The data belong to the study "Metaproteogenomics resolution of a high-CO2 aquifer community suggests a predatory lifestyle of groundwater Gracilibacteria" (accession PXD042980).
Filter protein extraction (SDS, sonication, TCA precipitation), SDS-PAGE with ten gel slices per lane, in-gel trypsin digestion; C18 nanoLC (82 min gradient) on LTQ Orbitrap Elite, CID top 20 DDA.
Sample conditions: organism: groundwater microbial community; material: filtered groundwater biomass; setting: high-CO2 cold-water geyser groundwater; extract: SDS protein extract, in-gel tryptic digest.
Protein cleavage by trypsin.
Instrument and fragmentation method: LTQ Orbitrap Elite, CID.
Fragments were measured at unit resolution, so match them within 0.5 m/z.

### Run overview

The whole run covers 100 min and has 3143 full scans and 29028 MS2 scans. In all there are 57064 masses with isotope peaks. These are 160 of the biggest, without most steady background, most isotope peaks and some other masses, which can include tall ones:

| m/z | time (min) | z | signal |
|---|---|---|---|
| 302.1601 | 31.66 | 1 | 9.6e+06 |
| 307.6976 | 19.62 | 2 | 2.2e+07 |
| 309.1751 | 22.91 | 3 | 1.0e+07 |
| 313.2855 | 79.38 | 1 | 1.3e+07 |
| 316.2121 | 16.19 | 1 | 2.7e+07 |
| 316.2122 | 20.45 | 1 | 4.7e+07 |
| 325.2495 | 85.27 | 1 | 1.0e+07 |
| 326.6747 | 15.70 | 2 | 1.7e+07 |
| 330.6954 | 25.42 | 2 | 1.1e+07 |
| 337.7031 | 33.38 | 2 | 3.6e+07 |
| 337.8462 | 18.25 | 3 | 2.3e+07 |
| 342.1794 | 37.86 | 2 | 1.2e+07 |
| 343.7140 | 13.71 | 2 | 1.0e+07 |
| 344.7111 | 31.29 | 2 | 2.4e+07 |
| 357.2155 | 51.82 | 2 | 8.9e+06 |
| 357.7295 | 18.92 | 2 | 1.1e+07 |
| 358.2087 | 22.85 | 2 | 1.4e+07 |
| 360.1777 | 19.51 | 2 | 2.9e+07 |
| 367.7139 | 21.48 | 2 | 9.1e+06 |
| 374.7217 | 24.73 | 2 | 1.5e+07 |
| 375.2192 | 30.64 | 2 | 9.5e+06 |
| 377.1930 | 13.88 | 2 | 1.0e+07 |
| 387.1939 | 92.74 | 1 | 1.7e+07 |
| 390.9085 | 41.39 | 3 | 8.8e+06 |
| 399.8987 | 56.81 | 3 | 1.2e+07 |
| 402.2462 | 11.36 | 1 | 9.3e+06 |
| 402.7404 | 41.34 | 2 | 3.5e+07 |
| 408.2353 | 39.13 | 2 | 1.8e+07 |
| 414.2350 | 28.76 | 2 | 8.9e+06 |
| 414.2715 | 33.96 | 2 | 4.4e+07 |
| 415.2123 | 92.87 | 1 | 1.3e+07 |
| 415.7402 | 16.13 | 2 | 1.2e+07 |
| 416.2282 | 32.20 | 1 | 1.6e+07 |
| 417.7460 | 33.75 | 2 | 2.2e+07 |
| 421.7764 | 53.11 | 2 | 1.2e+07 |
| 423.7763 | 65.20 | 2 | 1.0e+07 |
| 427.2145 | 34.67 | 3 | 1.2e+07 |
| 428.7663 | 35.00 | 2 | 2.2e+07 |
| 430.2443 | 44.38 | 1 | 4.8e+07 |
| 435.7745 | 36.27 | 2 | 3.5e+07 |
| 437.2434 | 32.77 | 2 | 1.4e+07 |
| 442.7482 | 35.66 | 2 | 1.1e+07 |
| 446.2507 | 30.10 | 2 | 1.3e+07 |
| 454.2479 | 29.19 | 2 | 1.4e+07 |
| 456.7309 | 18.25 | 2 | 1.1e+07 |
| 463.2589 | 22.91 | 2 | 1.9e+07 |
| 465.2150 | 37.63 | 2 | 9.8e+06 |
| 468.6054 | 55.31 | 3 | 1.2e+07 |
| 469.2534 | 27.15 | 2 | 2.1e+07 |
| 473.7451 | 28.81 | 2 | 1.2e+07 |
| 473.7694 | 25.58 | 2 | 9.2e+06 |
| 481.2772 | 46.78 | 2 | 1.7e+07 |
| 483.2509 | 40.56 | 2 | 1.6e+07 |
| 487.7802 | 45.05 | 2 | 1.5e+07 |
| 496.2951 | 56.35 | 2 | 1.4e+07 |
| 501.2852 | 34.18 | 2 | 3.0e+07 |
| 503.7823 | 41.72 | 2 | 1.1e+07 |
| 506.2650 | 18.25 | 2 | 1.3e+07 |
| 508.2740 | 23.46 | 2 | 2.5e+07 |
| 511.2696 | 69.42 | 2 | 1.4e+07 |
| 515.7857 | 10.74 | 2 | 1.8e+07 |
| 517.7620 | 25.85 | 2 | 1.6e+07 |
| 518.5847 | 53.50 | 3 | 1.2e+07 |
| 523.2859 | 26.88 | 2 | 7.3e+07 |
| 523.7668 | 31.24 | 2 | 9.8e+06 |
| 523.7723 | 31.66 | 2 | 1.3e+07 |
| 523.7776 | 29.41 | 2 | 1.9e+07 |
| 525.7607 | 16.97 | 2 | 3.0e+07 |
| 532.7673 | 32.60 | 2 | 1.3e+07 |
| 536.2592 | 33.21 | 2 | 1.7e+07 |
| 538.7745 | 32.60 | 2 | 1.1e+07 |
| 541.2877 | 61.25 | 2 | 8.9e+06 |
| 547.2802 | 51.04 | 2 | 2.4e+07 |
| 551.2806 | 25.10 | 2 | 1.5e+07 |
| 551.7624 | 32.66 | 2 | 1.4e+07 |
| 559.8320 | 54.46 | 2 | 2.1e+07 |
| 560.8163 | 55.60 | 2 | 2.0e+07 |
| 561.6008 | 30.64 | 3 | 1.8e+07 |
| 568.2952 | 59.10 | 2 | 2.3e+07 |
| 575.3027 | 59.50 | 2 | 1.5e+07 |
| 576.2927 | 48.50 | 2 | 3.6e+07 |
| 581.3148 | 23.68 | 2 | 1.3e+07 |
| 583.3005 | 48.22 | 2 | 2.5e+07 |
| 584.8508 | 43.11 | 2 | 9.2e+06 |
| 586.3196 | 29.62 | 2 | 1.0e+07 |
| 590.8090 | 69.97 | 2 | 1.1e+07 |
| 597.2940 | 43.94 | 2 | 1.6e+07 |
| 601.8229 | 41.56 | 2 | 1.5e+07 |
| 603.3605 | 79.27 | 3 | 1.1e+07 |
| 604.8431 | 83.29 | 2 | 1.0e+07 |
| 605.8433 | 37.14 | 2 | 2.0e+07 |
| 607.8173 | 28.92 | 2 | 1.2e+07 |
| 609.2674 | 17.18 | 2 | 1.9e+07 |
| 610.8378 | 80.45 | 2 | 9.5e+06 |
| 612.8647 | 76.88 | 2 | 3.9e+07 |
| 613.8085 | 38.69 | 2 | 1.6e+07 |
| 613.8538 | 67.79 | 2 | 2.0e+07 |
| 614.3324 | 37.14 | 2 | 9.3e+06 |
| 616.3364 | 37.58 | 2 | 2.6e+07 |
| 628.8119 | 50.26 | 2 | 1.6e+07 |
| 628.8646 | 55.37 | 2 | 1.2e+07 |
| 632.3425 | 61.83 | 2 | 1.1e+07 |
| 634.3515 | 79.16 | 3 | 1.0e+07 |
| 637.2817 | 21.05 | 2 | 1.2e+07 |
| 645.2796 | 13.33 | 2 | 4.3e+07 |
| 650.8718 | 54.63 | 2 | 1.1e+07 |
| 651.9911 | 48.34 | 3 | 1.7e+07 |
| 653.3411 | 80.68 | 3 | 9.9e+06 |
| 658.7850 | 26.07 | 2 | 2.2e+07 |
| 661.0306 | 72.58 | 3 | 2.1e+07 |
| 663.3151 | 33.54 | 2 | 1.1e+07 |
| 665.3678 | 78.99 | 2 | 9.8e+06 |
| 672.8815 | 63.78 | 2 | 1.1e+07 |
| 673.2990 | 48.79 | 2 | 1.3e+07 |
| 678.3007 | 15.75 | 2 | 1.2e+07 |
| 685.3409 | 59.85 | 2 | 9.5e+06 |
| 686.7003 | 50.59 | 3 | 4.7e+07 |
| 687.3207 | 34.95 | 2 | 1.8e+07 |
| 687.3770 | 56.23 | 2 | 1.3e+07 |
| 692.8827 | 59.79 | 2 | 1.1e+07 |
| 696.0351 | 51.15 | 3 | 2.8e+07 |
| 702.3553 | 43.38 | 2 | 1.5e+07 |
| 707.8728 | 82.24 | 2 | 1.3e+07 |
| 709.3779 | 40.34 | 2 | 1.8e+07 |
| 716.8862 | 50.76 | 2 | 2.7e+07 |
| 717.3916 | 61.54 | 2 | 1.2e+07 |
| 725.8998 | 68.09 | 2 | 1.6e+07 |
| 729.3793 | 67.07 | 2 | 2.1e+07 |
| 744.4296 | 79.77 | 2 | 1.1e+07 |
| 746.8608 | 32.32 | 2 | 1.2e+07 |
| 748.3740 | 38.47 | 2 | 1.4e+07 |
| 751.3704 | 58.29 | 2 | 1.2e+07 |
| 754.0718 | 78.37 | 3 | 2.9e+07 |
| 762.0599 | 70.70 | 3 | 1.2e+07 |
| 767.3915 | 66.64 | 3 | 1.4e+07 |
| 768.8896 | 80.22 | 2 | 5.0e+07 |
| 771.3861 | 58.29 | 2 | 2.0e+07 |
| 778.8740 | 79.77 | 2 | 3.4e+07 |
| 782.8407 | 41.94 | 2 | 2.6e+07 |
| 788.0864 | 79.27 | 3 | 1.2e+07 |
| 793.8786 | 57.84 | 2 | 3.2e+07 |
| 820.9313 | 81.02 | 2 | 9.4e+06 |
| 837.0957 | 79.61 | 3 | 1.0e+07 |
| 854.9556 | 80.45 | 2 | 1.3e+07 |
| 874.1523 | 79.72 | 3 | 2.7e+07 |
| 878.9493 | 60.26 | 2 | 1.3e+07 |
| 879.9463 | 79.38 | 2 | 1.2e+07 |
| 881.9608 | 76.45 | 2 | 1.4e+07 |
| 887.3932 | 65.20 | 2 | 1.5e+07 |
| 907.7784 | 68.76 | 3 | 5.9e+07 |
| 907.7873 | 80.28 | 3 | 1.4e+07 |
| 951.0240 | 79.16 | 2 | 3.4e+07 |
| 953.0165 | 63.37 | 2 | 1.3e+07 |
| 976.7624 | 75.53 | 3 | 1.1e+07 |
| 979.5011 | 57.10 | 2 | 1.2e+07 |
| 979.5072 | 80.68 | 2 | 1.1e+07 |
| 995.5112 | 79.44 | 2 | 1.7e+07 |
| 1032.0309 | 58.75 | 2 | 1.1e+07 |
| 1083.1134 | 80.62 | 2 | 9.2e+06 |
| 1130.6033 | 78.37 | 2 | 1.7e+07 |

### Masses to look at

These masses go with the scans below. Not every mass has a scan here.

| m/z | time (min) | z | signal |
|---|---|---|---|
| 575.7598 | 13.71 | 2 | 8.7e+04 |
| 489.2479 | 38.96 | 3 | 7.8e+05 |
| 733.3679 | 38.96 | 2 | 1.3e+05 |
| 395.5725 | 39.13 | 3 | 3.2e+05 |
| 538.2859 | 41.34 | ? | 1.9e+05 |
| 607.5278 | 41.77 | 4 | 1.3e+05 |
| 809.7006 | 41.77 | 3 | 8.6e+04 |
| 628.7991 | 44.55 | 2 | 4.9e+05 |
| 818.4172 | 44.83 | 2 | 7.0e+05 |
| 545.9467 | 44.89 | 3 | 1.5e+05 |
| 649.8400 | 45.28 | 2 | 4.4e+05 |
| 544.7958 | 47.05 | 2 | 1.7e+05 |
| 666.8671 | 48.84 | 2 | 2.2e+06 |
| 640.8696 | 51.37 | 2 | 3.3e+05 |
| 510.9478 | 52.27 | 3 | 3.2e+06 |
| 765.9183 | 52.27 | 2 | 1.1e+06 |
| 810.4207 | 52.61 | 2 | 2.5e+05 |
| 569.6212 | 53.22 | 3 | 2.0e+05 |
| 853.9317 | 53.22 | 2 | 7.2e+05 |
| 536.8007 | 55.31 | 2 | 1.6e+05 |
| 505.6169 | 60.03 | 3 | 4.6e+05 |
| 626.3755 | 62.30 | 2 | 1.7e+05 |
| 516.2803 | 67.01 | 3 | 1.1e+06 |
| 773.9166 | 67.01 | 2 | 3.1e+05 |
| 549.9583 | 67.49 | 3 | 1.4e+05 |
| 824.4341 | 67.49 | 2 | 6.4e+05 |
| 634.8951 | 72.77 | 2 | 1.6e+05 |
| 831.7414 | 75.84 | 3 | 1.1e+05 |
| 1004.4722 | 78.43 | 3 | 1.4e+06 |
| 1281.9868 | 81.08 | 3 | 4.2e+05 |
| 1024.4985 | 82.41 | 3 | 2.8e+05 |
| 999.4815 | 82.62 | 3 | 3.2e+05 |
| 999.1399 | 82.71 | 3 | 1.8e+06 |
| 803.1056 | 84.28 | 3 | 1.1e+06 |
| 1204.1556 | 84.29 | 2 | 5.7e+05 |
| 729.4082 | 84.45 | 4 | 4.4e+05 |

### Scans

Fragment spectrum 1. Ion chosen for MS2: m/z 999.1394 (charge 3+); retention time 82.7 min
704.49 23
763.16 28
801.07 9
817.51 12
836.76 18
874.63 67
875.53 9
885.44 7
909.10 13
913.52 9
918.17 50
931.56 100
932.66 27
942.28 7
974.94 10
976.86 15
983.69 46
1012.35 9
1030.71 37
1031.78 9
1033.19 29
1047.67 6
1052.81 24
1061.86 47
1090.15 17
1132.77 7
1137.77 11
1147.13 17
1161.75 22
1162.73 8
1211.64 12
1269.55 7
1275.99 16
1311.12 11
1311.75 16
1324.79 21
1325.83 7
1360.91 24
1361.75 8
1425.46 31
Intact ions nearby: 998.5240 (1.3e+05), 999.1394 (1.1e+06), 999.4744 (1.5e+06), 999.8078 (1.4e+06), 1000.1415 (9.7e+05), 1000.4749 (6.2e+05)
Explained peaks:
- y6, 704.49
- y7 +I, 817.51
- y8 +G, 874.63
- y9 +G, 931.56
- y10 +V, 1030.71
- y11 +M, 1161.75
- y12 +Y, 1324.79
- b15^2, 836.76
- b16^2 +Y, 918.17
- b17^2 +M, 983.69
- b18^2 +V, 1033.19
- b19^2 +G, 1061.86
- b20^2 +G, 1090.15
- b23^2 +IEE, 1275.99
- b24^2 +A, 1311.12
- b25^2 +V, 1360.91
- b26^2 +E, 1425.46
- y9-18, 913.52
- b16-18^2, 909.10
- b19-18^2, 1052.81
- b21-18^2, 1137.77
- b14^2 or y14-18^2, 763.16
- y8 M+1, 875.53
- y9 M+1, 932.66
- y10 M+1, 1031.78
- y11 M+1, 1162.73
Proposed sequence: GIVN(deam)GEYDHLPEQAFYMVGGIEEAVEK
Conf.: very likely
Other candidates: n/a

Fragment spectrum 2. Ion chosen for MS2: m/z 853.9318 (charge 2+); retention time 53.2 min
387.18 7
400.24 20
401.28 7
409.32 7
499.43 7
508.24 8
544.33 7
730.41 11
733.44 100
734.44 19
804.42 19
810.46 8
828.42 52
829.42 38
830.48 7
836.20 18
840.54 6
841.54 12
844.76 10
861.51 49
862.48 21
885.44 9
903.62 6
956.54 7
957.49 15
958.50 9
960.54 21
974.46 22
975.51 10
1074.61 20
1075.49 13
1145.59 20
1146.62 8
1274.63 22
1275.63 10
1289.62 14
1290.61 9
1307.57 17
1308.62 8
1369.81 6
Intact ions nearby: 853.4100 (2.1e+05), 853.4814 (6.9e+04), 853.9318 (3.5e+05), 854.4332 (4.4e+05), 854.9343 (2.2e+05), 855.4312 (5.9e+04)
Explained peaks:
- y3 +AYR, 409.32
- y4 +V, 508.24
- y6 +PQ, 733.44
- y7 +A, 804.42
- y8 +G, 861.51
- y9 +V, 960.54
- y10 +N, 1074.61
- y11 +A, 1145.59
- y12 +E, 1274.63
- b9, 903.62
- b10 +A, 974.46
- b14, 1369.81
- b5-18, 544.33
- b7-17, 730.41
- b8-18, 828.42
- b9-18, 885.44
- b10-18, 956.54
- b10-17, 957.49
- precursor-18^2, 844.76
- y6 M+1, 734.44
- y8 M+1, 862.48
- b10-17 M+1, 958.50
- b10 M+1, 975.51
- y10 M+1, 1075.49
- y11 M+1, 1146.62
- y12 M+1, 1275.63
Proposed sequence: EFGVEANVGAPQVAYR
Conf.: near certain
Other candidates: n/a

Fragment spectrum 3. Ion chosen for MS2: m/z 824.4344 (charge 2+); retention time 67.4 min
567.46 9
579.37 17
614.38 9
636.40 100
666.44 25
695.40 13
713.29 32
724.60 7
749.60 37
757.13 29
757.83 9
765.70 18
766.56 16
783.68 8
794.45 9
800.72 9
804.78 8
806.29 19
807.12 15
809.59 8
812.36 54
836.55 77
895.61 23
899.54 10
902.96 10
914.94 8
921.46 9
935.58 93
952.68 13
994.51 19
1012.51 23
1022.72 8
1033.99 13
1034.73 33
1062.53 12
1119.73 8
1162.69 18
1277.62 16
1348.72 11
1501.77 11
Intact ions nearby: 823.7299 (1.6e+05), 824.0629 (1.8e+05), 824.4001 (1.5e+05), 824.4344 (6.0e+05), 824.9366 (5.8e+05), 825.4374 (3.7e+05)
Explained peaks:
- y5, 579.37
- y6 +G, 636.40
- y7 +L, 749.60
- y8 +S, 836.55
- y9 +V, 935.58
- y10 +V, 1034.73
- y11 +Q, 1162.69
- y12 +D, 1277.62
- y13 +A, 1348.72
- y14^2 +V, 724.60
- b6, 614.38
- b7 +V, 713.29
- b8 +V, 812.36
- b9 +S, 899.54
- b10 +L, 1012.51
- b15, 1501.77
- b7-18, 695.40
- b8-18, 794.45
- b10-18, 994.51
Proposed sequence: AEVADQVVSLGGEFVK
Conf.: near certain
Other candidates: n/a

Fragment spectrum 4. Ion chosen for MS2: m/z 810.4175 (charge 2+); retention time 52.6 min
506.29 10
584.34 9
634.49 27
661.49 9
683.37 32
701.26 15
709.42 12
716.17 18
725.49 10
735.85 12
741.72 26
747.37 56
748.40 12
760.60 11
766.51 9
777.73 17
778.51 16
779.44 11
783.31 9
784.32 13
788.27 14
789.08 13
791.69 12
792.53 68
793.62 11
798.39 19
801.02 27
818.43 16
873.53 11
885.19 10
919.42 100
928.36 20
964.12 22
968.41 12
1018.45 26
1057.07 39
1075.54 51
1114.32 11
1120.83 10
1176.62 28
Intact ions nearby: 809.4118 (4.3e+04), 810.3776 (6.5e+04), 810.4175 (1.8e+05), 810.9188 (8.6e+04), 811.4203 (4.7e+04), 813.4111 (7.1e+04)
Explained peaks:
- y4, 506.29
- y6 +LQ, 747.37
- y7 +A, 818.43
- y8 +T, 919.42
- y14^2, 725.49
- b8, 701.26
- b10 +TA, 873.53
- b8-18, 683.37
- b9-18, 784.32
- b11-18, 968.41
- y6 M+1, 748.40
Proposed sequence: VAGSDTGITALQMDIK
Conf.: very likely
Other candidates: n/a

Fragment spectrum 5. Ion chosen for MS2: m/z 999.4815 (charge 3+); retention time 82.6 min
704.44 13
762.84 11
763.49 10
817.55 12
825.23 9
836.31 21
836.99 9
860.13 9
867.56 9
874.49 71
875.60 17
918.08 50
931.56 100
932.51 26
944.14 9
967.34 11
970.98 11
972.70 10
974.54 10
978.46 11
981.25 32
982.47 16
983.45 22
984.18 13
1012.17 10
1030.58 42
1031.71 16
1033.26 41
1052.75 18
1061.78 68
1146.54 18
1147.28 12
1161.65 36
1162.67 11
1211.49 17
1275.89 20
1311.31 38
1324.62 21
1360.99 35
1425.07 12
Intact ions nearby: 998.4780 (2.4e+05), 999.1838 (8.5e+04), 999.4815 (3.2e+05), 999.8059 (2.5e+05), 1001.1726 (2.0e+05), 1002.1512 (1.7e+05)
Explained peaks:
- y6, 704.44
- y7 +I, 817.55
- y8 +G, 874.49
- y9 +G, 931.56
- y10 +V, 1030.58
- y11 +M, 1161.65
- y12 +Y, 1324.62
- b16^2, 918.08
- b17^2 +M, 983.45
- b18^2 +V, 1033.26
- b19^2 +G, 1061.78
- b21^2 +GI, 1146.54
- b22^2 +E, 1211.49
- b23^2 +E, 1275.89
- b24^2 +A, 1311.31
- b25^2 +V, 1360.99
- b26^2 +E, 1425.07
- b19-18^2, 1052.75
- b14^2 or y14-18^2, 762.84
- b15^2 or y15^2, 836.31
- y8 M+1, 875.60
- y9 M+1, 932.51
- y10 M+1, 1031.71
- y11 M+1, 1162.67
Proposed sequence: GIVN(deam)GEYDHLPEQAFYMVGGIEEAVEK picked at isotope +1
Conf.: likely
Other candidates: GIVNGEYDHLPEQ(deam)AFYMVGGIEEAVEK picked at isotope +1, long shot

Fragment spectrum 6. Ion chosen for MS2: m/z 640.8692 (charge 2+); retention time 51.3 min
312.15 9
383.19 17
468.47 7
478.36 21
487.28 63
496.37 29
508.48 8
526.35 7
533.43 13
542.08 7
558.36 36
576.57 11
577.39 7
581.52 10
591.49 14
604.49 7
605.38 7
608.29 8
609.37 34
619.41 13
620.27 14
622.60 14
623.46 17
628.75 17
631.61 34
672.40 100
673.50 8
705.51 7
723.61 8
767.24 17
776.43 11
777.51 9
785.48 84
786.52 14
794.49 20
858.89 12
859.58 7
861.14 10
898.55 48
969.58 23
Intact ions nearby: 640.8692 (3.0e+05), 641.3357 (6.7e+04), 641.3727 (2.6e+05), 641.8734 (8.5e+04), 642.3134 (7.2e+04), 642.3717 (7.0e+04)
Explained peaks:
- y5, 487.28
- y6 +A, 558.36
- y7 +N, 672.40
- y8 +I, 785.48
- y9 +L, 898.55
- y10 +A, 969.58
- y11^2 +L, 542.08
- b3 +TPL, 312.15
- b4 +A, 383.19
- b5 +L, 496.37
- b6 +I, 609.37
- b7 +N, 723.61
- b8 +A, 794.49
- b5-18, 478.36
- b6-18, 591.49
- b7-18, 705.51
- b8-18, 776.43
- a5, 468.47
- y12-18^2 or a6, 581.52
- precursor-18^2, 631.61
- y7 M+1, 673.50
- y8 M+1, 786.52
Proposed sequence: TPLALINAPASGR
Conf.: near certain
Other candidates: n/a

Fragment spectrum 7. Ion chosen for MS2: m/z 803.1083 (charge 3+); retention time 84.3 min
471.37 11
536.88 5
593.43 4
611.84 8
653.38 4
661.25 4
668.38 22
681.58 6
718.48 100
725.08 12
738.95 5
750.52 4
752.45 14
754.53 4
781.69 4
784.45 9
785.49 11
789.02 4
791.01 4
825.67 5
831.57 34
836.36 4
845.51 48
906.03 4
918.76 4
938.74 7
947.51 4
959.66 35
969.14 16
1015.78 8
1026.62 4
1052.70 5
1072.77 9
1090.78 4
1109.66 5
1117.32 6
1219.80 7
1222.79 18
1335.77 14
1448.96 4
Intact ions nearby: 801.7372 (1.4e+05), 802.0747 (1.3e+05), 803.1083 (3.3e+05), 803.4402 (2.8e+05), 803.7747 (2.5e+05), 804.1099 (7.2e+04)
Explained peaks:
- y6, 718.48
- y7 +I, 831.57
- y8 +Q, 959.66
- y9 +I, 1072.77
- y9^2, 536.88
- y10^2 +L, 593.43
- y19^2, 969.14
- y20^2 +D, 1026.62
- y22^2 +GA, 1090.78
- b6, 471.37
- b8 +PL, 681.58
- b9 +A, 752.45
- b13, 1052.70
- b14 +G, 1109.66
- b15 +I, 1222.79
- b15^2, 611.84
- b16 +L, 1335.77
- b16^2, 668.38
- b17 +I, 1448.96
- b17^2, 725.08
- b18^2 +Q, 789.02
- b19^2 +I, 845.51
- b24^2, 1117.32
Proposed sequence: GAVGADPLAGDGAGILIQIPDAFLR
Conf.: near certain
Other candidates: n/a

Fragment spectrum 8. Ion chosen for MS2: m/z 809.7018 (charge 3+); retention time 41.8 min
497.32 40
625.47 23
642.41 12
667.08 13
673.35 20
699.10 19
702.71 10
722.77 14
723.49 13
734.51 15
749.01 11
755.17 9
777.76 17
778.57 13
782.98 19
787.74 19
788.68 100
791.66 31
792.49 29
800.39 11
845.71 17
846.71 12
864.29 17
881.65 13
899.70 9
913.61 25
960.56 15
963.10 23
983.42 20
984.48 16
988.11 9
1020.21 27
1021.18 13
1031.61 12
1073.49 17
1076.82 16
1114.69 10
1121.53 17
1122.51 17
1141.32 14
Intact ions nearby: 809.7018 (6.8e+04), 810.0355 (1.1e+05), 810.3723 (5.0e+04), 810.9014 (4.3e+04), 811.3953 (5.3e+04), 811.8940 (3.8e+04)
Explained peaks:
- y8, 845.71
- y9 +D, 960.56
- y10 +A, 1031.61
- y13^2 +HEM(ox), 722.77
- b6, 673.35
- b8 +FY, 983.42
- b10^2 +HE, 625.47
- b11^2 +M(ox), 699.10
- b12^2 +A, 734.51
- b13^2 +D, 791.66
- b15^2 +SG, 864.29
- b16^2 +V, 913.61
- b17^2 +V, 963.10
- b18^2 +N, 1020.21
- b20^2 +LE, 1141.32
- b13-18^2, 782.98
- b19^2 or y19-18^2, 1076.82
- y8 M+1, 846.71
- b8 M+1, 984.48
Proposed sequence: TREGNDFYHEM(ox)ADSGVVNLEK
Conf.: near certain
Other candidates: n/a

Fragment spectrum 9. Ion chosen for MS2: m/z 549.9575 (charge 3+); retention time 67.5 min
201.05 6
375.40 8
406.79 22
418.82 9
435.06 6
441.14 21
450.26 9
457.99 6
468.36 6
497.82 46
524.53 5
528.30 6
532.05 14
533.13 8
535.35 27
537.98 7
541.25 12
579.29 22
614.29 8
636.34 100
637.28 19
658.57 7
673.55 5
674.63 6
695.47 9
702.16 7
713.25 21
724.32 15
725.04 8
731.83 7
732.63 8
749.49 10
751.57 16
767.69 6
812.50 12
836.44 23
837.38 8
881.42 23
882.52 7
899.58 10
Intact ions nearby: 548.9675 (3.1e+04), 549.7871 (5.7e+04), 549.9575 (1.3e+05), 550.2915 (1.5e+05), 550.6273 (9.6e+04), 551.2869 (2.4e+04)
Same neutral mass as scan 3, in a different charge state and at about the same time. The peaks in common include that scan's b7, b8, b9, y5, y6, y7, y8 and y14^2.
Explained peaks:
- y5, 579.29
- y6 +G, 636.34
- y7 +L, 749.49
- y8 +S, 836.44
- y8^2, 418.82
- y14^2, 724.32
- b2 +AE, 201.05
- b6, 614.29
- b7 +V, 713.25
- b8 +V, 812.50
- b8^2, 406.79
- b9 +S, 899.58
- b9^2, 450.26
- b11^2 +LG, 535.35
- b15^2, 751.57
- b9-18, 881.42
- b9-18^2, 441.14
- b10-18^2, 497.82
- y6 M+1, 637.28
- y8 M+1, 837.38
- b9-18 M+1, 882.52
Proposed sequence: AEVADQVVSLGGEFVK
Conf.: near certain
Other candidates: n/a

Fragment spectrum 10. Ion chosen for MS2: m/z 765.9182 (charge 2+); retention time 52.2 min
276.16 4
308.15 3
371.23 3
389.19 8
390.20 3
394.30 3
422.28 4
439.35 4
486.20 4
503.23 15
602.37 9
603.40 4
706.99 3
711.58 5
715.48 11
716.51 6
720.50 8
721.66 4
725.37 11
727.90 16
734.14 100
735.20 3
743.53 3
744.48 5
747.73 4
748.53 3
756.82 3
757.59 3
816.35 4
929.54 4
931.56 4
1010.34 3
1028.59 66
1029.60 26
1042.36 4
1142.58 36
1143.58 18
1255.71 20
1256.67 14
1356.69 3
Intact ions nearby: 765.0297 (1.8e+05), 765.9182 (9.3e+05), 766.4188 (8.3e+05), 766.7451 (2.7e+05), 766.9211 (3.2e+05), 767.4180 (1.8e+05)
Explained peaks:
- y5, 602.37
- y6 +I, 715.48
- y8 +SE, 931.56
- y9 +P, 1028.59
- y10 +N, 1142.58
- y11 +L, 1255.71
- b2 +M(ox)K, 276.16
- b3 +L, 389.19
- b4 +N, 503.23
- b7 +PSE, 816.35
- b8 +I, 929.54
- b12, 1356.69
- b3-18, 371.23
- b4-17, 486.20
- y5 M+1, 603.40
- y6 M+1, 716.51
- y9 M+1, 1029.60
- y10 M+1, 1143.58
- y11 M+1, 1256.67
Proposed sequence: M(ox)KLNPSEISNLIR
Conf.: near certain
Other candidates: n/a

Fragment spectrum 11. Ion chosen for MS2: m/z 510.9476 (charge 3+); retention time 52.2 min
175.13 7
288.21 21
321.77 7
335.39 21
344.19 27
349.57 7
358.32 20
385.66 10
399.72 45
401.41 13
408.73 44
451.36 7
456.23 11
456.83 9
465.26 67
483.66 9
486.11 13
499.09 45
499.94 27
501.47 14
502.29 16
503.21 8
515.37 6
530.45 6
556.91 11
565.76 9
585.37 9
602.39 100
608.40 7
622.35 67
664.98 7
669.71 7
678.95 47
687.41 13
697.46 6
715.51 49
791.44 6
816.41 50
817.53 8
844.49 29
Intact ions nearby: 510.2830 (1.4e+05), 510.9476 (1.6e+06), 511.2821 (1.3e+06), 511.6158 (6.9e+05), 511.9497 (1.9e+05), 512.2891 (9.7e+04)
Same neutral mass as scan 10, in a different charge state and at about the same time. The peaks in common include scan 10's b7, y5 and y6.
Explained peaks:
- y1 +R, 175.13
- y2 +I, 288.21
- y3 +L, 401.41
- y4 +N, 515.37
- y5 +S, 602.39
- y6 +I, 715.51
- y6^2, 358.32
- y7 +E, 844.49
- b6, 687.41
- b6^2, 344.19
- b7 +E, 816.41
- b7^2, 408.73
- b8^2 +I, 465.26
- b10^2 +SN, 565.76
- b11^2 +L, 622.35
- b12^2 +I, 678.95
- y5-17, 585.37
- y6-18, 697.46
- b6-18^2, 335.39
- b7-18^2, 399.72
- b10-18^2, 556.91
- b8-18^2 or y12-18^3, 456.23
- b7 M+1, 817.53
Proposed sequence: M(ox)KLNPSEISNLIR
Conf.: near certain
Other candidates: n/a

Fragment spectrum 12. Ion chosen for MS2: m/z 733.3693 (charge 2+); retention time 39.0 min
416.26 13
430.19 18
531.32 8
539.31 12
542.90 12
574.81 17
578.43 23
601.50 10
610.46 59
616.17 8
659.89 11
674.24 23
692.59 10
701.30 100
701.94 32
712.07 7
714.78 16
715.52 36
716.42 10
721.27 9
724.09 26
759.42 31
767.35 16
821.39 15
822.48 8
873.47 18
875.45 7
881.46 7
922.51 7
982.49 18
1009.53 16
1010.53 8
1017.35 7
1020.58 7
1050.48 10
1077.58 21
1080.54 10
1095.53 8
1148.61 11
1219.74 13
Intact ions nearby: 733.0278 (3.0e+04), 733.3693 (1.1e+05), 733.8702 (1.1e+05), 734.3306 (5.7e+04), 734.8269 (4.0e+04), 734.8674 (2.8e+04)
Explained peaks:
- y3 +LKR, 416.26
- y4 +D, 531.32
- y6 +PM, 759.42
- y7 +N, 873.47
- y8 +M(ox), 1020.58
- y9 +G, 1077.58
- y9^2, 539.31
- y10 +A, 1148.61
- y10^2, 574.81
- y11 +A, 1219.74
- y11^2, 610.46
- y12^2 +V, 659.89
- b10, 1050.48
- y11-18^2, 601.50
Proposed sequence: FVAAGM(ox)NPMDLKR
Conf.: near certain
Other candidates: n/a

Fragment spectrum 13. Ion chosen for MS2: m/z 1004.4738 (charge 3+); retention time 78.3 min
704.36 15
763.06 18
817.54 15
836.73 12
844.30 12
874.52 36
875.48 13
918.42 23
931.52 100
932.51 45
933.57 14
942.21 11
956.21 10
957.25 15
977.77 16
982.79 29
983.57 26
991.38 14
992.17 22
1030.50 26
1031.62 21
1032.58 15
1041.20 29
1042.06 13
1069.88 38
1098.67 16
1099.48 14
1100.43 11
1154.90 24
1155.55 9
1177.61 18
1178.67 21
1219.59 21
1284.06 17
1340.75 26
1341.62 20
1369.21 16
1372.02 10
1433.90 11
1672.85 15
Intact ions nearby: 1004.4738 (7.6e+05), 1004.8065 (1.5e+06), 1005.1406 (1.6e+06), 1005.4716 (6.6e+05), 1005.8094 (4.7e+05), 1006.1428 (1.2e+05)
Relative to scan 1, the neutral mass is about 16.00 Da heavier. Recurring here: that scan's b15^2, y6, y7, y8, y9 and y10. Shifted by that mass, divided by the ion's charge: that scan's b17^2 to 991.38, b18^2 to 1041.20, b19^2 to 1069.88, b23^2 to 1284.06, y11 to 1177.61.
Explained peaks:
- y6, 704.36
- y7 +I, 817.54
- y8 +G, 874.52
- y9 +G, 931.52
- y10 +V, 1030.50
- y11 +M(ox), 1177.61
- y12 +Y, 1340.75
- y15^2 +QAF, 844.30
- y17^2 +PE, 957.25
- y24^2, 1372.02
- b14^2, 763.06
- b15^2 +F, 836.73
- b17^2 +YM(ox), 991.38
- b18^2 +V, 1041.20
- b19^2 +G, 1069.88
- b21^2 +GI, 1154.90
- b23^2 +EE, 1284.06
- b11-18, 1178.67
- y8 M+1, 875.48
- y9 M+1, 932.51
- y10 M+1, 1031.62
- y12 M+1, 1341.62
Proposed sequence: GIVN(deam)GEYDHLPEQAFYM(ox)VGGIEEAVEK
Conf.: very likely
Other candidates: GIVNGEYDHLPEQ(deam)AFYM(ox)VGGIEEAVEK, long shot
Same sequence; the site is what is uncertain.

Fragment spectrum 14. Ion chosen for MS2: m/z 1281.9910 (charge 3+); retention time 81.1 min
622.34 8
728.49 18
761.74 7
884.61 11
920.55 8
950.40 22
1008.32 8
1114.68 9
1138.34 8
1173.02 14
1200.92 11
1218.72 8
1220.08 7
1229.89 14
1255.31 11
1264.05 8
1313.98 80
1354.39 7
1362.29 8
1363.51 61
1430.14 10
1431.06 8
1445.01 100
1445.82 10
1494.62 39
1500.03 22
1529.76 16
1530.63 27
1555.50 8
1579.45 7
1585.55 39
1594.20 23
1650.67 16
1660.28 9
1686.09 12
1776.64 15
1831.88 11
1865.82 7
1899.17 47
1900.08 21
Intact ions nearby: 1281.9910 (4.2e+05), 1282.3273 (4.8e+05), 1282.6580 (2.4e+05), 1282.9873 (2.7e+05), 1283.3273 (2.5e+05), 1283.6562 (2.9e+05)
Explained peaks:
- y7, 761.74
- y18, 1899.17
- y18^2, 950.40
- y21^2 +LTD, 1114.68
- y23^2 +DD, 1229.89
- y25^2 +PA, 1313.98
- y26^2 +V, 1363.51
- y27^2 +Y, 1445.01
- y28^2 +V, 1494.62
- y30^2 +QA, 1594.20
- y31^2 +I, 1650.67
- b12, 1218.72
- b31^2, 1585.55
- b33^2 +TV, 1686.09
- y26-18^2, 1354.39
- y29^2 or y14-17, 1529.76
- y18 M+1, 1900.08
Proposed sequence: VGSITSIQAVYVPADDLTDPSPATTFAHLDSTVVLSR
Conf.: very likely
Other candidates: n/a

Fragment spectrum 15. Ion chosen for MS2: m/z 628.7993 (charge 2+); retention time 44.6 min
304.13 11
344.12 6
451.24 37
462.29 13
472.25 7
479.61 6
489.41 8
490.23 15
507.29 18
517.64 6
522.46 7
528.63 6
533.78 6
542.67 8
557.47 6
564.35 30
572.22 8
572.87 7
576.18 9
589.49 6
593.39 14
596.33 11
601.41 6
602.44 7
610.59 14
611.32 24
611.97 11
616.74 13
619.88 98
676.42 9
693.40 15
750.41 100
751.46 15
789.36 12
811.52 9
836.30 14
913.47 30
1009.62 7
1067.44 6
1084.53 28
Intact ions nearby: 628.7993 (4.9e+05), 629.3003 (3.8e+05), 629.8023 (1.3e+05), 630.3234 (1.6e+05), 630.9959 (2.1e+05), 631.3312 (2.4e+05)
Explained peaks:
- y2 +ER, 304.13
- y3 +F, 451.24
- y4 +I, 564.35
- y5 +E, 693.40
- y6 +G, 750.41
- y7 +Y, 913.47
- y9 +GN, 1084.53
- y10^2 +T, 593.39
- b4, 344.12
- b5 +Y, 507.29
- y8-18, 1009.62
- y9-17, 1067.44
- y9-18^2, 533.78
- b5-17, 490.23
- b8-17, 789.36
- y5-17 or b7-17, 676.42
- precursor-18^2, 619.88
- y6 M+1, 751.46
Proposed sequence: ATGNYGEIFER
Conf.: near certain
Other candidates: n/a

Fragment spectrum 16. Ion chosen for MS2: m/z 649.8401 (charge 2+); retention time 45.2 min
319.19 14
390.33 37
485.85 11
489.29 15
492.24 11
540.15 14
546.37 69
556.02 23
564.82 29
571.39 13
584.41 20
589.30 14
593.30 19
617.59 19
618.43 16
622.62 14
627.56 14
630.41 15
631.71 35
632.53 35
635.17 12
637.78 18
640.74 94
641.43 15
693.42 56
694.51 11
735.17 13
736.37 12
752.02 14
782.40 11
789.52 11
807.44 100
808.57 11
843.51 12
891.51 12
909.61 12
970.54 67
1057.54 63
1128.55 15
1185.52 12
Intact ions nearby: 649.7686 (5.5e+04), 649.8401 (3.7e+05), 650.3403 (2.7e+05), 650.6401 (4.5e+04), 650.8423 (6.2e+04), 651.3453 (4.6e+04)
Explained peaks:
- y3 +TAK, 319.19
- y4 +A, 390.33
- y5 +V, 489.29
- y6 +G, 546.37
- y7 +F, 693.42
- y8 +N, 807.44
- y9 +Y, 970.54
- y9^2, 485.85
- y10 +S, 1057.54
- y11 +A, 1128.55
- y11^2, 564.82
- y12 +G, 1185.52
- y12^2, 593.30
- b5, 492.24
- y12-18^2, 584.41
- b6-17, 589.30
- b9-18, 891.51
- a8, 782.40
- precursor-18^2, 640.74
- y7 M+1, 694.51
- y8 M+1, 808.57
Proposed sequence: LGASYNFGVATAK
Conf.: near certain
Other candidates: n/a

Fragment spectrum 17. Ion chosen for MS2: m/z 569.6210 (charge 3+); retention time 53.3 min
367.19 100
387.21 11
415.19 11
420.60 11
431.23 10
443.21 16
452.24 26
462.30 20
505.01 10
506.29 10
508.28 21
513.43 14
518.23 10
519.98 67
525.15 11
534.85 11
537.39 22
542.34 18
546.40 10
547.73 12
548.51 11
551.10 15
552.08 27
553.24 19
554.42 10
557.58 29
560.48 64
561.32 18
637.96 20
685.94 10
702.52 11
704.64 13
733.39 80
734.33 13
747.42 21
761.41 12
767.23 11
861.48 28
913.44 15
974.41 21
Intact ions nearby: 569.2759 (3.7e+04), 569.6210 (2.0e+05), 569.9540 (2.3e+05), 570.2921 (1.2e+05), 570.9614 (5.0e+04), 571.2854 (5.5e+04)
Same neutral mass as scan 2, in a different charge state and at about the same time. Recurring here: that scan's b10, y4, y6 and y8.
Explained peaks:
- y4, 508.28
- y6 +PQ, 733.39
- y6^2, 367.19
- y8 +GA, 861.48
- y8^2, 431.23
- y12^2, 637.96
- b7, 747.42
- b9^2 +VG, 452.24
- b10 +A, 974.41
- b9-18^2, 443.21
- y6 M+1, 734.33
Proposed sequence: EFGVEANVGAPQVAYR
Conf.: very likely
Other candidates: n/a

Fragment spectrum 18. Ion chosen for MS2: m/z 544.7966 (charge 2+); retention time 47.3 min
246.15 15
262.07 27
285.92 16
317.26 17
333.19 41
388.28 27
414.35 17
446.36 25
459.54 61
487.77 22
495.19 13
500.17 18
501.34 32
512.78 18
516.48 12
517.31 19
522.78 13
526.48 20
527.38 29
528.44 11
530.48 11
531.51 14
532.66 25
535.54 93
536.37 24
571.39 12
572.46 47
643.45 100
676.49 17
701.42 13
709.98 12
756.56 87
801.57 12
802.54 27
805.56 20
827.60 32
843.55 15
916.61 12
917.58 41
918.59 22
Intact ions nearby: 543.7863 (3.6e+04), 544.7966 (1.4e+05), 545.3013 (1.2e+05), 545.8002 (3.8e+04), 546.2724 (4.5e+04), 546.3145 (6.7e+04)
Explained peaks:
- y2 +AR, 246.15
- y3 +A, 317.26
- y4 +A, 388.28
- y5 +L, 501.34
- y6 +A, 572.46
- y7 +A, 643.45
- y8 +L, 756.56
- y9 +A, 827.60
- y9^2, 414.35
- b2 +M(ox)N, 262.07
- b3 +A, 333.19
- b4 +L, 446.36
- b5 +A, 517.31
- b7 +AL, 701.42
- b9 +AA, 843.55
- b6-17, 571.39
- precursor-18^2, 535.54
Proposed sequence: M(ox)NALAALAAAR
Conf.: toss-up
Other candidates: M(ox)NALAAIAAAR, toss-up
Mass alone cannot separate the I and L versions.

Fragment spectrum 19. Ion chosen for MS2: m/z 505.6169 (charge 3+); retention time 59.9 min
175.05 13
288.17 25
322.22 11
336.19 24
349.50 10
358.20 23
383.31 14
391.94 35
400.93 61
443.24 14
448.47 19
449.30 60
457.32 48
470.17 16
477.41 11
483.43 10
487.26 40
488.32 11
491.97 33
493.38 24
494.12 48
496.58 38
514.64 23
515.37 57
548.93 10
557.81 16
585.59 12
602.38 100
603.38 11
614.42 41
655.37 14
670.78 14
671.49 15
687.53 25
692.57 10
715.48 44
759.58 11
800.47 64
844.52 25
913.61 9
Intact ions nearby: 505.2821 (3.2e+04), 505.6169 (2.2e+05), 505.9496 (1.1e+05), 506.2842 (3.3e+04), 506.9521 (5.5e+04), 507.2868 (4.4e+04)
Against scan 11, the neutral mass is about 15.99 Da lighter. Recurring here: that scan's y1, y2, y4, y5, y6, y6^2 and y7. Shifted by that mass, divided by the ion's charge: that scan's b6^2 to 336.19, b7 to 800.47, b7^2 to 400.93, b8^2 to 457.32, b10^2 to 557.81.
Explained peaks:
- y1 +R, 175.05
- y2 +I, 288.17
- y4 +NL, 515.37
- y5 +S, 602.38
- y6 +I, 715.48
- y6^2, 358.20
- y7 +E, 844.52
- y12^2, 692.57
- b4, 487.26
- b6^2 +PS, 336.19
- b7 +E, 800.47
- b7^2, 400.93
- b8 +I, 913.61
- b8^2, 457.32
- b10^2 +SN, 557.81
- b11^2 +L, 614.42
- b12^2 +I, 670.78
- y3-18, 383.31
- b7-18^2, 391.94
- b8-18^2, 448.47
- b9-18^2, 491.97
- b10-18^2, 548.93
- b4 M+1, 488.32
- y5 M+1, 603.38
Proposed sequence: MKLNPSEISNLIR
Conf.: near certain
Other candidates: n/a

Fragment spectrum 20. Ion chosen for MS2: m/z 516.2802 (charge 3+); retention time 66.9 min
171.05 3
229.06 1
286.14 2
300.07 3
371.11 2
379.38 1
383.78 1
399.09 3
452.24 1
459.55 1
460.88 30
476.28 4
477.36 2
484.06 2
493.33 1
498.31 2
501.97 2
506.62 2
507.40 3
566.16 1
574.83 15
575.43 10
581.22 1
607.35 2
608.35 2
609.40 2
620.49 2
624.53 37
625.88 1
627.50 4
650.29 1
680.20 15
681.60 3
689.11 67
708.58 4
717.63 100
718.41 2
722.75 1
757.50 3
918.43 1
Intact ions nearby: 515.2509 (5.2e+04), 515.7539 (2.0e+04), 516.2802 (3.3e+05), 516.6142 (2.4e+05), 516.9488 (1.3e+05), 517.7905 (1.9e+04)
Explained peaks:
- y4, 506.62
- y5 +N, 620.49
- y6 +H, 757.50
- y7^2 +Y, 460.88
- y9^2 +LD, 574.83
- y10^2 +V, 624.53
- y11^2 +E, 689.11
- y12^2 +G, 717.63
- b2 +LG, 171.05
- b3 +E, 300.07
- b4 +V, 399.09
- b6 +LD, 627.50
- y11-18^2, 680.20
- y12-18^2, 708.58
Proposed sequence: LGEVLDYHNFVLK
Conf.: near certain
Other candidates: n/a

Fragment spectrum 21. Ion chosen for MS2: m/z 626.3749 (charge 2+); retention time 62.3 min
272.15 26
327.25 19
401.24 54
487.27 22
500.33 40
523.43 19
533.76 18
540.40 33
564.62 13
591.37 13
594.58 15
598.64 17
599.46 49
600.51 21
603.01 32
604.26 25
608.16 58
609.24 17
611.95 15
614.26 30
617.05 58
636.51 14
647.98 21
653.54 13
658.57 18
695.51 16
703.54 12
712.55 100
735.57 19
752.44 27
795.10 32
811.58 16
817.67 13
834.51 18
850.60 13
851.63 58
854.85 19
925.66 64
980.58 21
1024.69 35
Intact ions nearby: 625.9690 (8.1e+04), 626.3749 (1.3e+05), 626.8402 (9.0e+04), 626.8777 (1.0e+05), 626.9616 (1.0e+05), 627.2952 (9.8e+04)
Explained peaks:
- y2 +PR, 272.15
- y3 +E, 401.24
- y4 +V, 500.33
- y5 +V, 599.46
- y6 +L, 712.55
- y7 +V, 811.58
- y8 +N, 925.66
- y9 +V, 1024.69
- b3 +NLV, 327.25
- b5 +NV, 540.40
- b6 +L, 653.54
- b7 +V, 752.44
- b8 +V, 851.63
- b9 +E, 980.58
- y6-17, 695.51
- b5-17, 523.43
- b6-17, 636.51
- b7-17, 735.57
- b8-17, 834.51
- y5 M+1, 600.51
Proposed sequence: NLVNVLVVEPR
Conf.: near certain
Other candidates: n/a

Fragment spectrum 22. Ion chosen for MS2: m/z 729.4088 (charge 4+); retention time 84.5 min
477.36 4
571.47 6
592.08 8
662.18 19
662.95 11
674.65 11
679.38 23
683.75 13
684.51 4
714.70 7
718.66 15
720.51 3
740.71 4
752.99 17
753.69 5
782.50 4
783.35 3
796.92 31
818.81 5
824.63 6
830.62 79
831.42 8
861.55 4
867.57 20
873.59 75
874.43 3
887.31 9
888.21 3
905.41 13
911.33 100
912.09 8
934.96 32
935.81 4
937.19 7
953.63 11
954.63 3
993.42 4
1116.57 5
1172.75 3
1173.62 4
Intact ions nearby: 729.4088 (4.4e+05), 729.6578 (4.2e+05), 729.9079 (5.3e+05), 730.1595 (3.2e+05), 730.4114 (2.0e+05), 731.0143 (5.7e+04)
Explained peaks:
- y5, 571.47
- y9, 953.63
- y9^2, 477.36
- y13^2, 662.18
- y14^2 +L, 718.66
- y16^2 +SL, 818.81
- y17^2 +H, 887.31
- y17^3, 592.08
- y19^2 +LV, 993.42
- y21^3 +GV, 714.70
- y22^3 +D, 752.99
- y24^3 +TM, 830.62
- y25^3 +E, 873.59
- y26^3 +I, 911.33
- y27^3 +A, 934.96
- b13^2, 683.75
- b14^2 +L, 740.71
- b23^2, 1172.75
- b15^2 or y23^3, 796.92
- y25-18^3 or y25-17^3, 867.57
- y9 M+1, 954.63
Proposed sequence: IAIETMDGVLVHSLLGALKPGDIPAEVR
Conf.: near certain
Other candidates: n/a

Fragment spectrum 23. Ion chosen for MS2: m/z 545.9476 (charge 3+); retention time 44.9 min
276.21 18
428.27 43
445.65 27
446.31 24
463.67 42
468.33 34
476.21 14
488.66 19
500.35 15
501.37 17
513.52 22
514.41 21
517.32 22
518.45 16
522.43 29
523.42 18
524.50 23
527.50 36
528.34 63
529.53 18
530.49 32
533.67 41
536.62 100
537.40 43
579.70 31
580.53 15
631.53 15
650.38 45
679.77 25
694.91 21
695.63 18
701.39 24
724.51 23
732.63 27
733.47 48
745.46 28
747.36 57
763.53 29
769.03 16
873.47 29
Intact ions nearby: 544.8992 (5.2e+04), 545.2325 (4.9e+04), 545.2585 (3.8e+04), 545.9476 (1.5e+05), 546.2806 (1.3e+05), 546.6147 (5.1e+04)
Relative to scan 4, the neutral mass is about 16.00 Da heavier. The peaks in common include that scan's b8 and b10. Shifted by that mass, divided by the ion's charge: that scan's y4 to 522.43, y6 to 763.53, y14^2 to 733.47.
Explained peaks:
- y4, 522.43
- y5 +Q, 650.38
- y6 +L, 763.53
- y8^2 +TA, 468.33
- y14^2, 733.47
- y15^2 +A, 769.03
- b8, 701.39
- b10 +TA, 873.47
- b13^2 +LQM(ox), 631.53
- y14-18^2, 724.51
- b10-18^2, 428.27
- b15^2 or y6-18, 745.46
Proposed sequence: VAGSDTGITALQM(ox)DIK
Conf.: very likely
Other candidates: n/a

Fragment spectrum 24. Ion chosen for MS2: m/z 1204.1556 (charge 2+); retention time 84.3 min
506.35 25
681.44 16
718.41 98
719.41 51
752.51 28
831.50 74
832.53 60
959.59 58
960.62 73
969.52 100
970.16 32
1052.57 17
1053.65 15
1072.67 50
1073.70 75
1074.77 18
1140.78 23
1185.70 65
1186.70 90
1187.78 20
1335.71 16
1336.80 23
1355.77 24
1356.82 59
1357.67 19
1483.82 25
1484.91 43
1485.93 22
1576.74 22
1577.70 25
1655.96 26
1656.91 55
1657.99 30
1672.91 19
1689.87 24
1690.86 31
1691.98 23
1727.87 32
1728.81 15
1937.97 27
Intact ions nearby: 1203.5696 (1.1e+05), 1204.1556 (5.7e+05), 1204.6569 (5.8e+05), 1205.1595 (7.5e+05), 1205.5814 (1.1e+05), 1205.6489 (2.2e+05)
The same neutral mass as scan 7, at another charge and at about the same time. Recurring here: scan 7's b9, b13, b16, y6, y7, y8, y9 and y19^2.
Explained peaks:
- y4, 506.35
- y6 +PD, 718.41
- y7 +I, 831.50
- y8 +Q, 959.59
- y9 +I, 1072.67
- y10 +L, 1185.70
- y12 +GI, 1355.77
- y14 +GA, 1483.82
- y16 +GD, 1655.96
- y19^2 +PLA, 969.52
- b8, 681.44
- b9 +A, 752.51
- b13, 1052.57
- b16 +GIL, 1335.71
- b18 +IQ, 1576.74
- b19 +I, 1689.87
- b19-17, 1672.91
- y6 M+1, 719.41
- b18 M+1, 1577.70
- b19 M+1, 1690.86
Proposed sequence: GAVGADPLAGDGAGILIQIPDAFLR
Conf.: very likely
Other candidates: n/a

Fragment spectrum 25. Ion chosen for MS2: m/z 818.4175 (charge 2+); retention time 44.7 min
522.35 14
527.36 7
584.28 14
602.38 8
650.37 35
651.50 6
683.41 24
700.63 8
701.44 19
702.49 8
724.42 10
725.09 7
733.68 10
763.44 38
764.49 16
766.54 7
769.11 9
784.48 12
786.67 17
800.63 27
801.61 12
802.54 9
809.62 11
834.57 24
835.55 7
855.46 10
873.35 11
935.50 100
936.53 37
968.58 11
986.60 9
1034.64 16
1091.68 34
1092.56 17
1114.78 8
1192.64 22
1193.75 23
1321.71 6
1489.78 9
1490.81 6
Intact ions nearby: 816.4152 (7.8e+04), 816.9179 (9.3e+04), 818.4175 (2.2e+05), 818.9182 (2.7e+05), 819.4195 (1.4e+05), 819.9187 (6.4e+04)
Same neutral mass as scan 23, in a different charge state and at about the same time. Shared peaks include scan 23's b8, b10, y4, y5, y6, y14^2 and y15^2.
Explained peaks:
- y4, 522.35
- y5 +Q, 650.37
- y6 +L, 763.44
- y7 +A, 834.57
- y8 +T, 935.50
- y12, 1321.71
- y14^2 +GS, 733.68
- y15^2 +A, 769.11
- b8, 701.44
- b10 +TA, 873.35
- b11 +L, 986.60
- b15, 1489.78
- y14-18^2, 724.42
- b8-18, 683.41
- b9-18, 784.48
- b10-18, 855.46
- b11-18, 968.58
- precursor-18^2, 809.62
- y5 M+1, 651.50
- b8 M+1, 702.49
- y6 M+1, 764.49
- y7 M+1, 835.55
- y8 M+1, 936.53
- b15 M+1, 1490.81
Proposed sequence: VAGSDTGITALQM(ox)DIK
Conf.: near certain
Other candidates: n/a

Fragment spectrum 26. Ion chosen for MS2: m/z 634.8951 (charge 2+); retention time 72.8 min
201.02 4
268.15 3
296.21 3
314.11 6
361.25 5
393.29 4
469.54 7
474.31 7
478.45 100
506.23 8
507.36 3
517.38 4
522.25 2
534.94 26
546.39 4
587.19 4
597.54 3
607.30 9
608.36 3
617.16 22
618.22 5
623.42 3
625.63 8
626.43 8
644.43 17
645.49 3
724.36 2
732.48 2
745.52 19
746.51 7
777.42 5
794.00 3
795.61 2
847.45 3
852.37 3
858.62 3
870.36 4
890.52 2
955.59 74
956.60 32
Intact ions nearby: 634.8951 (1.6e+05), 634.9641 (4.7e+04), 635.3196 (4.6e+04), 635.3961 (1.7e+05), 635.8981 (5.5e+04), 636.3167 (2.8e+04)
Explained peaks:
- y3 +LTK, 361.25
- y4 +I, 474.31
- y6 +GI, 644.43
- y7 +T, 745.52
- y8 +L, 858.62
- y9 +P, 955.59
- y9^2, 478.45
- y10^2 +L, 534.94
- b2 +EA, 201.02
- b3 +L, 314.11
- b3-18, 296.21
- b4-18, 393.29
- b5-18, 506.23
- b6-18, 607.30
- b8-18, 777.42
- b9-18, 890.52
- b5-18 M+1, 507.36
- b6-18 M+1, 608.36
- y6 M+1, 645.49
- y7 M+1, 746.51
- y9 M+1, 956.60
Proposed sequence: EALPLTGIILTK
Conf.: near certain
Other candidates: n/a

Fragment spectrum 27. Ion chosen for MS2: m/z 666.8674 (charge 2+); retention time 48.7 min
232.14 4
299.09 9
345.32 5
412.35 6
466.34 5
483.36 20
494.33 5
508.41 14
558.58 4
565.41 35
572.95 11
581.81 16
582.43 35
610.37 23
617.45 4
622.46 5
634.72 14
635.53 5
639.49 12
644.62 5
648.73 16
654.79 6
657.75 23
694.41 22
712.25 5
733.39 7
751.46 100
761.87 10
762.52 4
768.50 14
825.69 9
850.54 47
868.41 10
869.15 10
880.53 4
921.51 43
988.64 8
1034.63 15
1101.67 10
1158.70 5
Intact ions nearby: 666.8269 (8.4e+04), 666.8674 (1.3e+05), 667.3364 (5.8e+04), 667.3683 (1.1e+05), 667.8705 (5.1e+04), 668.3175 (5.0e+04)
Explained peaks:
- y2 +GR, 232.14
- y3 +L, 345.32
- y4 +Y, 508.41
- y5 +G, 565.41
- y6 +E, 694.41
- y7 +G, 751.46
- y8 +V, 850.54
- y9 +A, 921.51
- y10 +I, 1034.63
- y11^2 +Q, 581.81
- y12^2 +A, 617.45
- b3 +VAQ, 299.09
- b4 +I, 412.35
- b5 +A, 483.36
- b6 +V, 582.43
- b7 +G, 639.49
- b8 +E, 768.50
- b9 +G, 825.69
- b10 +Y, 988.64
- b11 +L, 1101.67
- b12 +G, 1158.70
- y7-18, 733.39
- y11-18^2, 572.95
- b5-17, 466.34
- b7-17, 622.46
- precursor-18^2, 657.75
Proposed sequence: VAQIAVGEGYLGR
Conf.: near certain
Other candidates: n/a

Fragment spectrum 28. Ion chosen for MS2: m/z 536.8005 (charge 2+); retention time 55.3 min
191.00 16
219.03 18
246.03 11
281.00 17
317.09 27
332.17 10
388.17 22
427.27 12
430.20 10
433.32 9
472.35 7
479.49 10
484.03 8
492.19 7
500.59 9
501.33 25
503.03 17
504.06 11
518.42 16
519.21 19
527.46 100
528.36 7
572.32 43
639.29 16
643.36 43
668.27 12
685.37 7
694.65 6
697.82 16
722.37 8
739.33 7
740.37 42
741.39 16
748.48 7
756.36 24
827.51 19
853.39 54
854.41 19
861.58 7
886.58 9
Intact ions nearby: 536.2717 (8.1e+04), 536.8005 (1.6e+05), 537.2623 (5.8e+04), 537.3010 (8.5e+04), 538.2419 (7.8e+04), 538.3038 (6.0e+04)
Explained peaks:
- y4, 388.17
- y5 +L, 501.33
- y6 +A, 572.32
- y7 +A, 643.36
- y9 +AL, 827.51
- b4, 430.20
- b7 +AAL, 685.37
- b7-17, 668.27
- b2 or y2, 246.03
- b3 or y3, 317.09
- b8 or y8, 756.36
- precursor-18^2, 527.46
Proposed sequence: MNALAALAAAR
Conf.: toss-up
Other candidates: MNALAAIAAAR, toss-up
Mass alone cannot separate the I and L versions.

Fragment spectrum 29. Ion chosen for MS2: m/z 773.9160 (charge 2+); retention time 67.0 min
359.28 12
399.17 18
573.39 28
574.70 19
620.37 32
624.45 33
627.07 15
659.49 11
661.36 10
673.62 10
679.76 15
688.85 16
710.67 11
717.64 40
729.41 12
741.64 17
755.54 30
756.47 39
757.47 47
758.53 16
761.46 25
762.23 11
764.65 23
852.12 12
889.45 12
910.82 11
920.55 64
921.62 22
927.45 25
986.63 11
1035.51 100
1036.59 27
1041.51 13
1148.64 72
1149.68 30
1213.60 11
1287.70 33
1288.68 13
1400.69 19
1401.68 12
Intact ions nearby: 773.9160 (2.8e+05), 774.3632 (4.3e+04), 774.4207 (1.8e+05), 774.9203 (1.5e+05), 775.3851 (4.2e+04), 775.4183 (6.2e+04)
Same neutral mass as scan 20, at another charge and at about the same time. Shared peaks include that scan's b4, y5, y6, y10^2, y11^2 and y12^2.
Explained peaks:
- y3 +VLK, 359.28
- y5 +NF, 620.37
- y6 +H, 757.47
- y7 +Y, 920.55
- y8 +D, 1035.51
- y9 +L, 1148.64
- y10^2 +V, 624.45
- y11^2 +E, 688.85
- y12^2 +G, 717.64
- b4, 399.17
- b8, 927.45
- b9 +N, 1041.51
- b11 +FV, 1287.70
- b12 +L, 1400.69
- y6 M+1, 758.53
- y7 M+1, 921.62
- y8 M+1, 1036.59
- y9 M+1, 1149.68
- b11 M+1, 1288.68
- b12 M+1, 1401.68
Proposed sequence: LGEVLDYHNFVLK
Conf.: near certain
Other candidates: n/a

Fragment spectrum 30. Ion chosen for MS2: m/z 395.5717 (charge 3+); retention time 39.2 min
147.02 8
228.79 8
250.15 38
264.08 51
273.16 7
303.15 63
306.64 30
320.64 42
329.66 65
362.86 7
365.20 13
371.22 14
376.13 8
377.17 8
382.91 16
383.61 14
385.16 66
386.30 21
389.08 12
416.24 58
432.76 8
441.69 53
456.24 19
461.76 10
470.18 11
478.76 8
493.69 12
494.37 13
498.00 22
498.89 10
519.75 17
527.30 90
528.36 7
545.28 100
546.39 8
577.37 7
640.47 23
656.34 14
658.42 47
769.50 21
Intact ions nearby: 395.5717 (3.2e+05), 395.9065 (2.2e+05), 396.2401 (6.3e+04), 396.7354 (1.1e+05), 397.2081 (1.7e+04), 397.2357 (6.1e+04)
Explained peaks:
- y1 +K, 147.02
- y3 +GV, 303.15
- y4 +L, 416.24
- y5 +E, 545.28
- y5^2, 273.16
- y6 +L, 658.42
- y6^2, 329.66
- y7^2 +A, 365.20
- b4, 456.24
- b4^2, 228.79
- b5 +A, 527.30
- b5^2, 264.08
- b6^2 +L, 320.64
- b7 +E, 769.50
- b8^2 +L, 441.69
- b9^2 +G, 470.18
- b10^2 +V, 519.75
- b8-18^2, 432.76
- b3 or b7^2, 385.16
- b9-17^2 or b9-18^2, 461.76
- b6 or y6-18, 640.47
- b5 M+1, 528.36
- y5 M+1, 546.39
Proposed sequence: IRDAALELGVK
Conf.: very likely
Other candidates: n/a

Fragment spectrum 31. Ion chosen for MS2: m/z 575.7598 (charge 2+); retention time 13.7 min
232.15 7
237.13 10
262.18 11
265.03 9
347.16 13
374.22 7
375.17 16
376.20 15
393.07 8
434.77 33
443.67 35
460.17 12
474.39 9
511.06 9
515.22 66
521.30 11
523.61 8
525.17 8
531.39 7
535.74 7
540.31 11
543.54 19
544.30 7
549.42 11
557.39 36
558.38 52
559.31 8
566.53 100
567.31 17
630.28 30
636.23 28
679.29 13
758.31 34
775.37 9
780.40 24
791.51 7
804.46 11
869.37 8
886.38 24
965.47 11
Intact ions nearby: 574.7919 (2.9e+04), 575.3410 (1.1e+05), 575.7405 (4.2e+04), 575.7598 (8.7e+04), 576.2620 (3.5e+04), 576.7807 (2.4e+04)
Explained peaks:
- y2 +GR, 232.15
- y3 +N(deam), 347.16
- y5 +PA, 515.22
- y6 +D, 630.28
- y7 +Q, 758.31
- y8 +Q, 886.38
- y8^2, 443.67
- y9^2 +Y, 525.17
- b2 +TY, 265.03
- b3 +Q, 393.07
- b4 +Q, 521.30
- b5 +D, 636.23
- b7 +PA, 804.46
- y8-17, 869.37
- y8-18^2, 434.77
- b3-18, 375.17
- a2, 237.13
- precursor-18^2, 566.53
Proposed sequence: TYQQDPAN(deam)GR
Conf.: near certain
Other candidates: n/a

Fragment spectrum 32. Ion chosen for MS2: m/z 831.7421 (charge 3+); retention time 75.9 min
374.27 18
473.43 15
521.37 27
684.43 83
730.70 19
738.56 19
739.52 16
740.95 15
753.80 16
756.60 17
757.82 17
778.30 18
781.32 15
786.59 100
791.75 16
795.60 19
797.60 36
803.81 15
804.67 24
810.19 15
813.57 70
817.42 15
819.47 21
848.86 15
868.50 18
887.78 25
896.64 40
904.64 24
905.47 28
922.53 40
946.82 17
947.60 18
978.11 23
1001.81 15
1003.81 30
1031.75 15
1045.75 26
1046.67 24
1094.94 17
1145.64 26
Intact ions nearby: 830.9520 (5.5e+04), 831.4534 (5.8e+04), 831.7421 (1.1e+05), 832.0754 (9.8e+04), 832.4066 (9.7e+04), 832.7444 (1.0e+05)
Explained peaks:
- y3 +NQL, 374.27
- y4 +M(ox), 521.37
- b7, 817.42
- b8 +S, 904.64
- b10 +IQ, 1145.64
- b17^2, 922.53
- b18-18^2, 978.11
Proposed sequence: MEEIARSSIQITGALEDQM(ox)NQL
Conf.: toss-up
Other candidates: n/a

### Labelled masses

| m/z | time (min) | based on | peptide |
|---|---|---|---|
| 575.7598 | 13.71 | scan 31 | TYQQDPAN(deam)GR |
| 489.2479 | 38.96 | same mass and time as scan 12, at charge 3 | FVAAGM(ox)NPMDLKR |
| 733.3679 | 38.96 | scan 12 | FVAAGM(ox)NPMDLKR |
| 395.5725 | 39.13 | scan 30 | IRDAALELGVK |
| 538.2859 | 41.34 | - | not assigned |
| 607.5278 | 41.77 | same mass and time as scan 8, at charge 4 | TREGNDFYHEM(ox)ADSGVVNLEK |
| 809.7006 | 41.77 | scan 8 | TREGNDFYHEM(ox)ADSGVVNLEK |
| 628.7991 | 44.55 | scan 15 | ATGNYGEIFER |
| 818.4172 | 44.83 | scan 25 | VAGSDTGITALQM(ox)DIK |
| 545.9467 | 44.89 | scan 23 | VAGSDTGITALQM(ox)DIK |
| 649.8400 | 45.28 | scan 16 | LGASYNFGVATAK |
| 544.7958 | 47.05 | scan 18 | M(ox)NALAALAAAR (I or L uncertain) |
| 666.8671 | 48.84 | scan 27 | VAQIAVGEGYLGR |
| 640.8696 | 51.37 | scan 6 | TPLALINAPASGR |
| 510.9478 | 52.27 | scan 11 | M(ox)KLNPSEISNLIR |
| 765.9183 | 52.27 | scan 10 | M(ox)KLNPSEISNLIR |
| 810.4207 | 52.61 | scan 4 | VAGSDTGITALQMDIK |
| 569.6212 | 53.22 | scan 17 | EFGVEANVGAPQVAYR |
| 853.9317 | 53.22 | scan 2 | EFGVEANVGAPQVAYR |
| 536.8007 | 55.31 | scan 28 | MNALAALAAAR (I or L uncertain) |
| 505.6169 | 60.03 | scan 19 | MKLNPSEISNLIR |
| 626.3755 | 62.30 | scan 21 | NLVNVLVVEPR |
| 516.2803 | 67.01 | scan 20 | LGEVLDYHNFVLK |
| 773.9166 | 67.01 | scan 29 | LGEVLDYHNFVLK |
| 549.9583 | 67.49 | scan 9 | AEVADQVVSLGGEFVK |
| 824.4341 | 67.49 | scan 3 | AEVADQVVSLGGEFVK |
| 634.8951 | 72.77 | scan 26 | EALPLTGIILTK |
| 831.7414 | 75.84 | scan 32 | MEEIARSSIQITGALEDQM(ox)NQL (only a guess) |
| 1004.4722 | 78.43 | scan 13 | GIVN(deam)GEYDHLPEQAFYM(ox)VGGIEEAVEK (site uncertain) |
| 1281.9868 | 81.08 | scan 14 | VGSITSIQAVYVPADDLTDPSPATTFAHLDSTVVLSR |
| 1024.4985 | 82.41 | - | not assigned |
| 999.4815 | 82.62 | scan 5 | GIVN(deam)GEYDHLPEQAFYMVGGIEEAVEK picked at isotope +1 (uncertain) |
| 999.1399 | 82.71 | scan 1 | GIVN(deam)GEYDHLPEQAFYMVGGIEEAVEK |
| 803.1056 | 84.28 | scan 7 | GAVGADPLAGDGAGILIQIPDAFLR |
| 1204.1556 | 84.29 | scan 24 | GAVGADPLAGDGAGILIQIPDAFLR |
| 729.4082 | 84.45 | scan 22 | IAIETMDGVLVHSLLGALKPGDIPAEVR |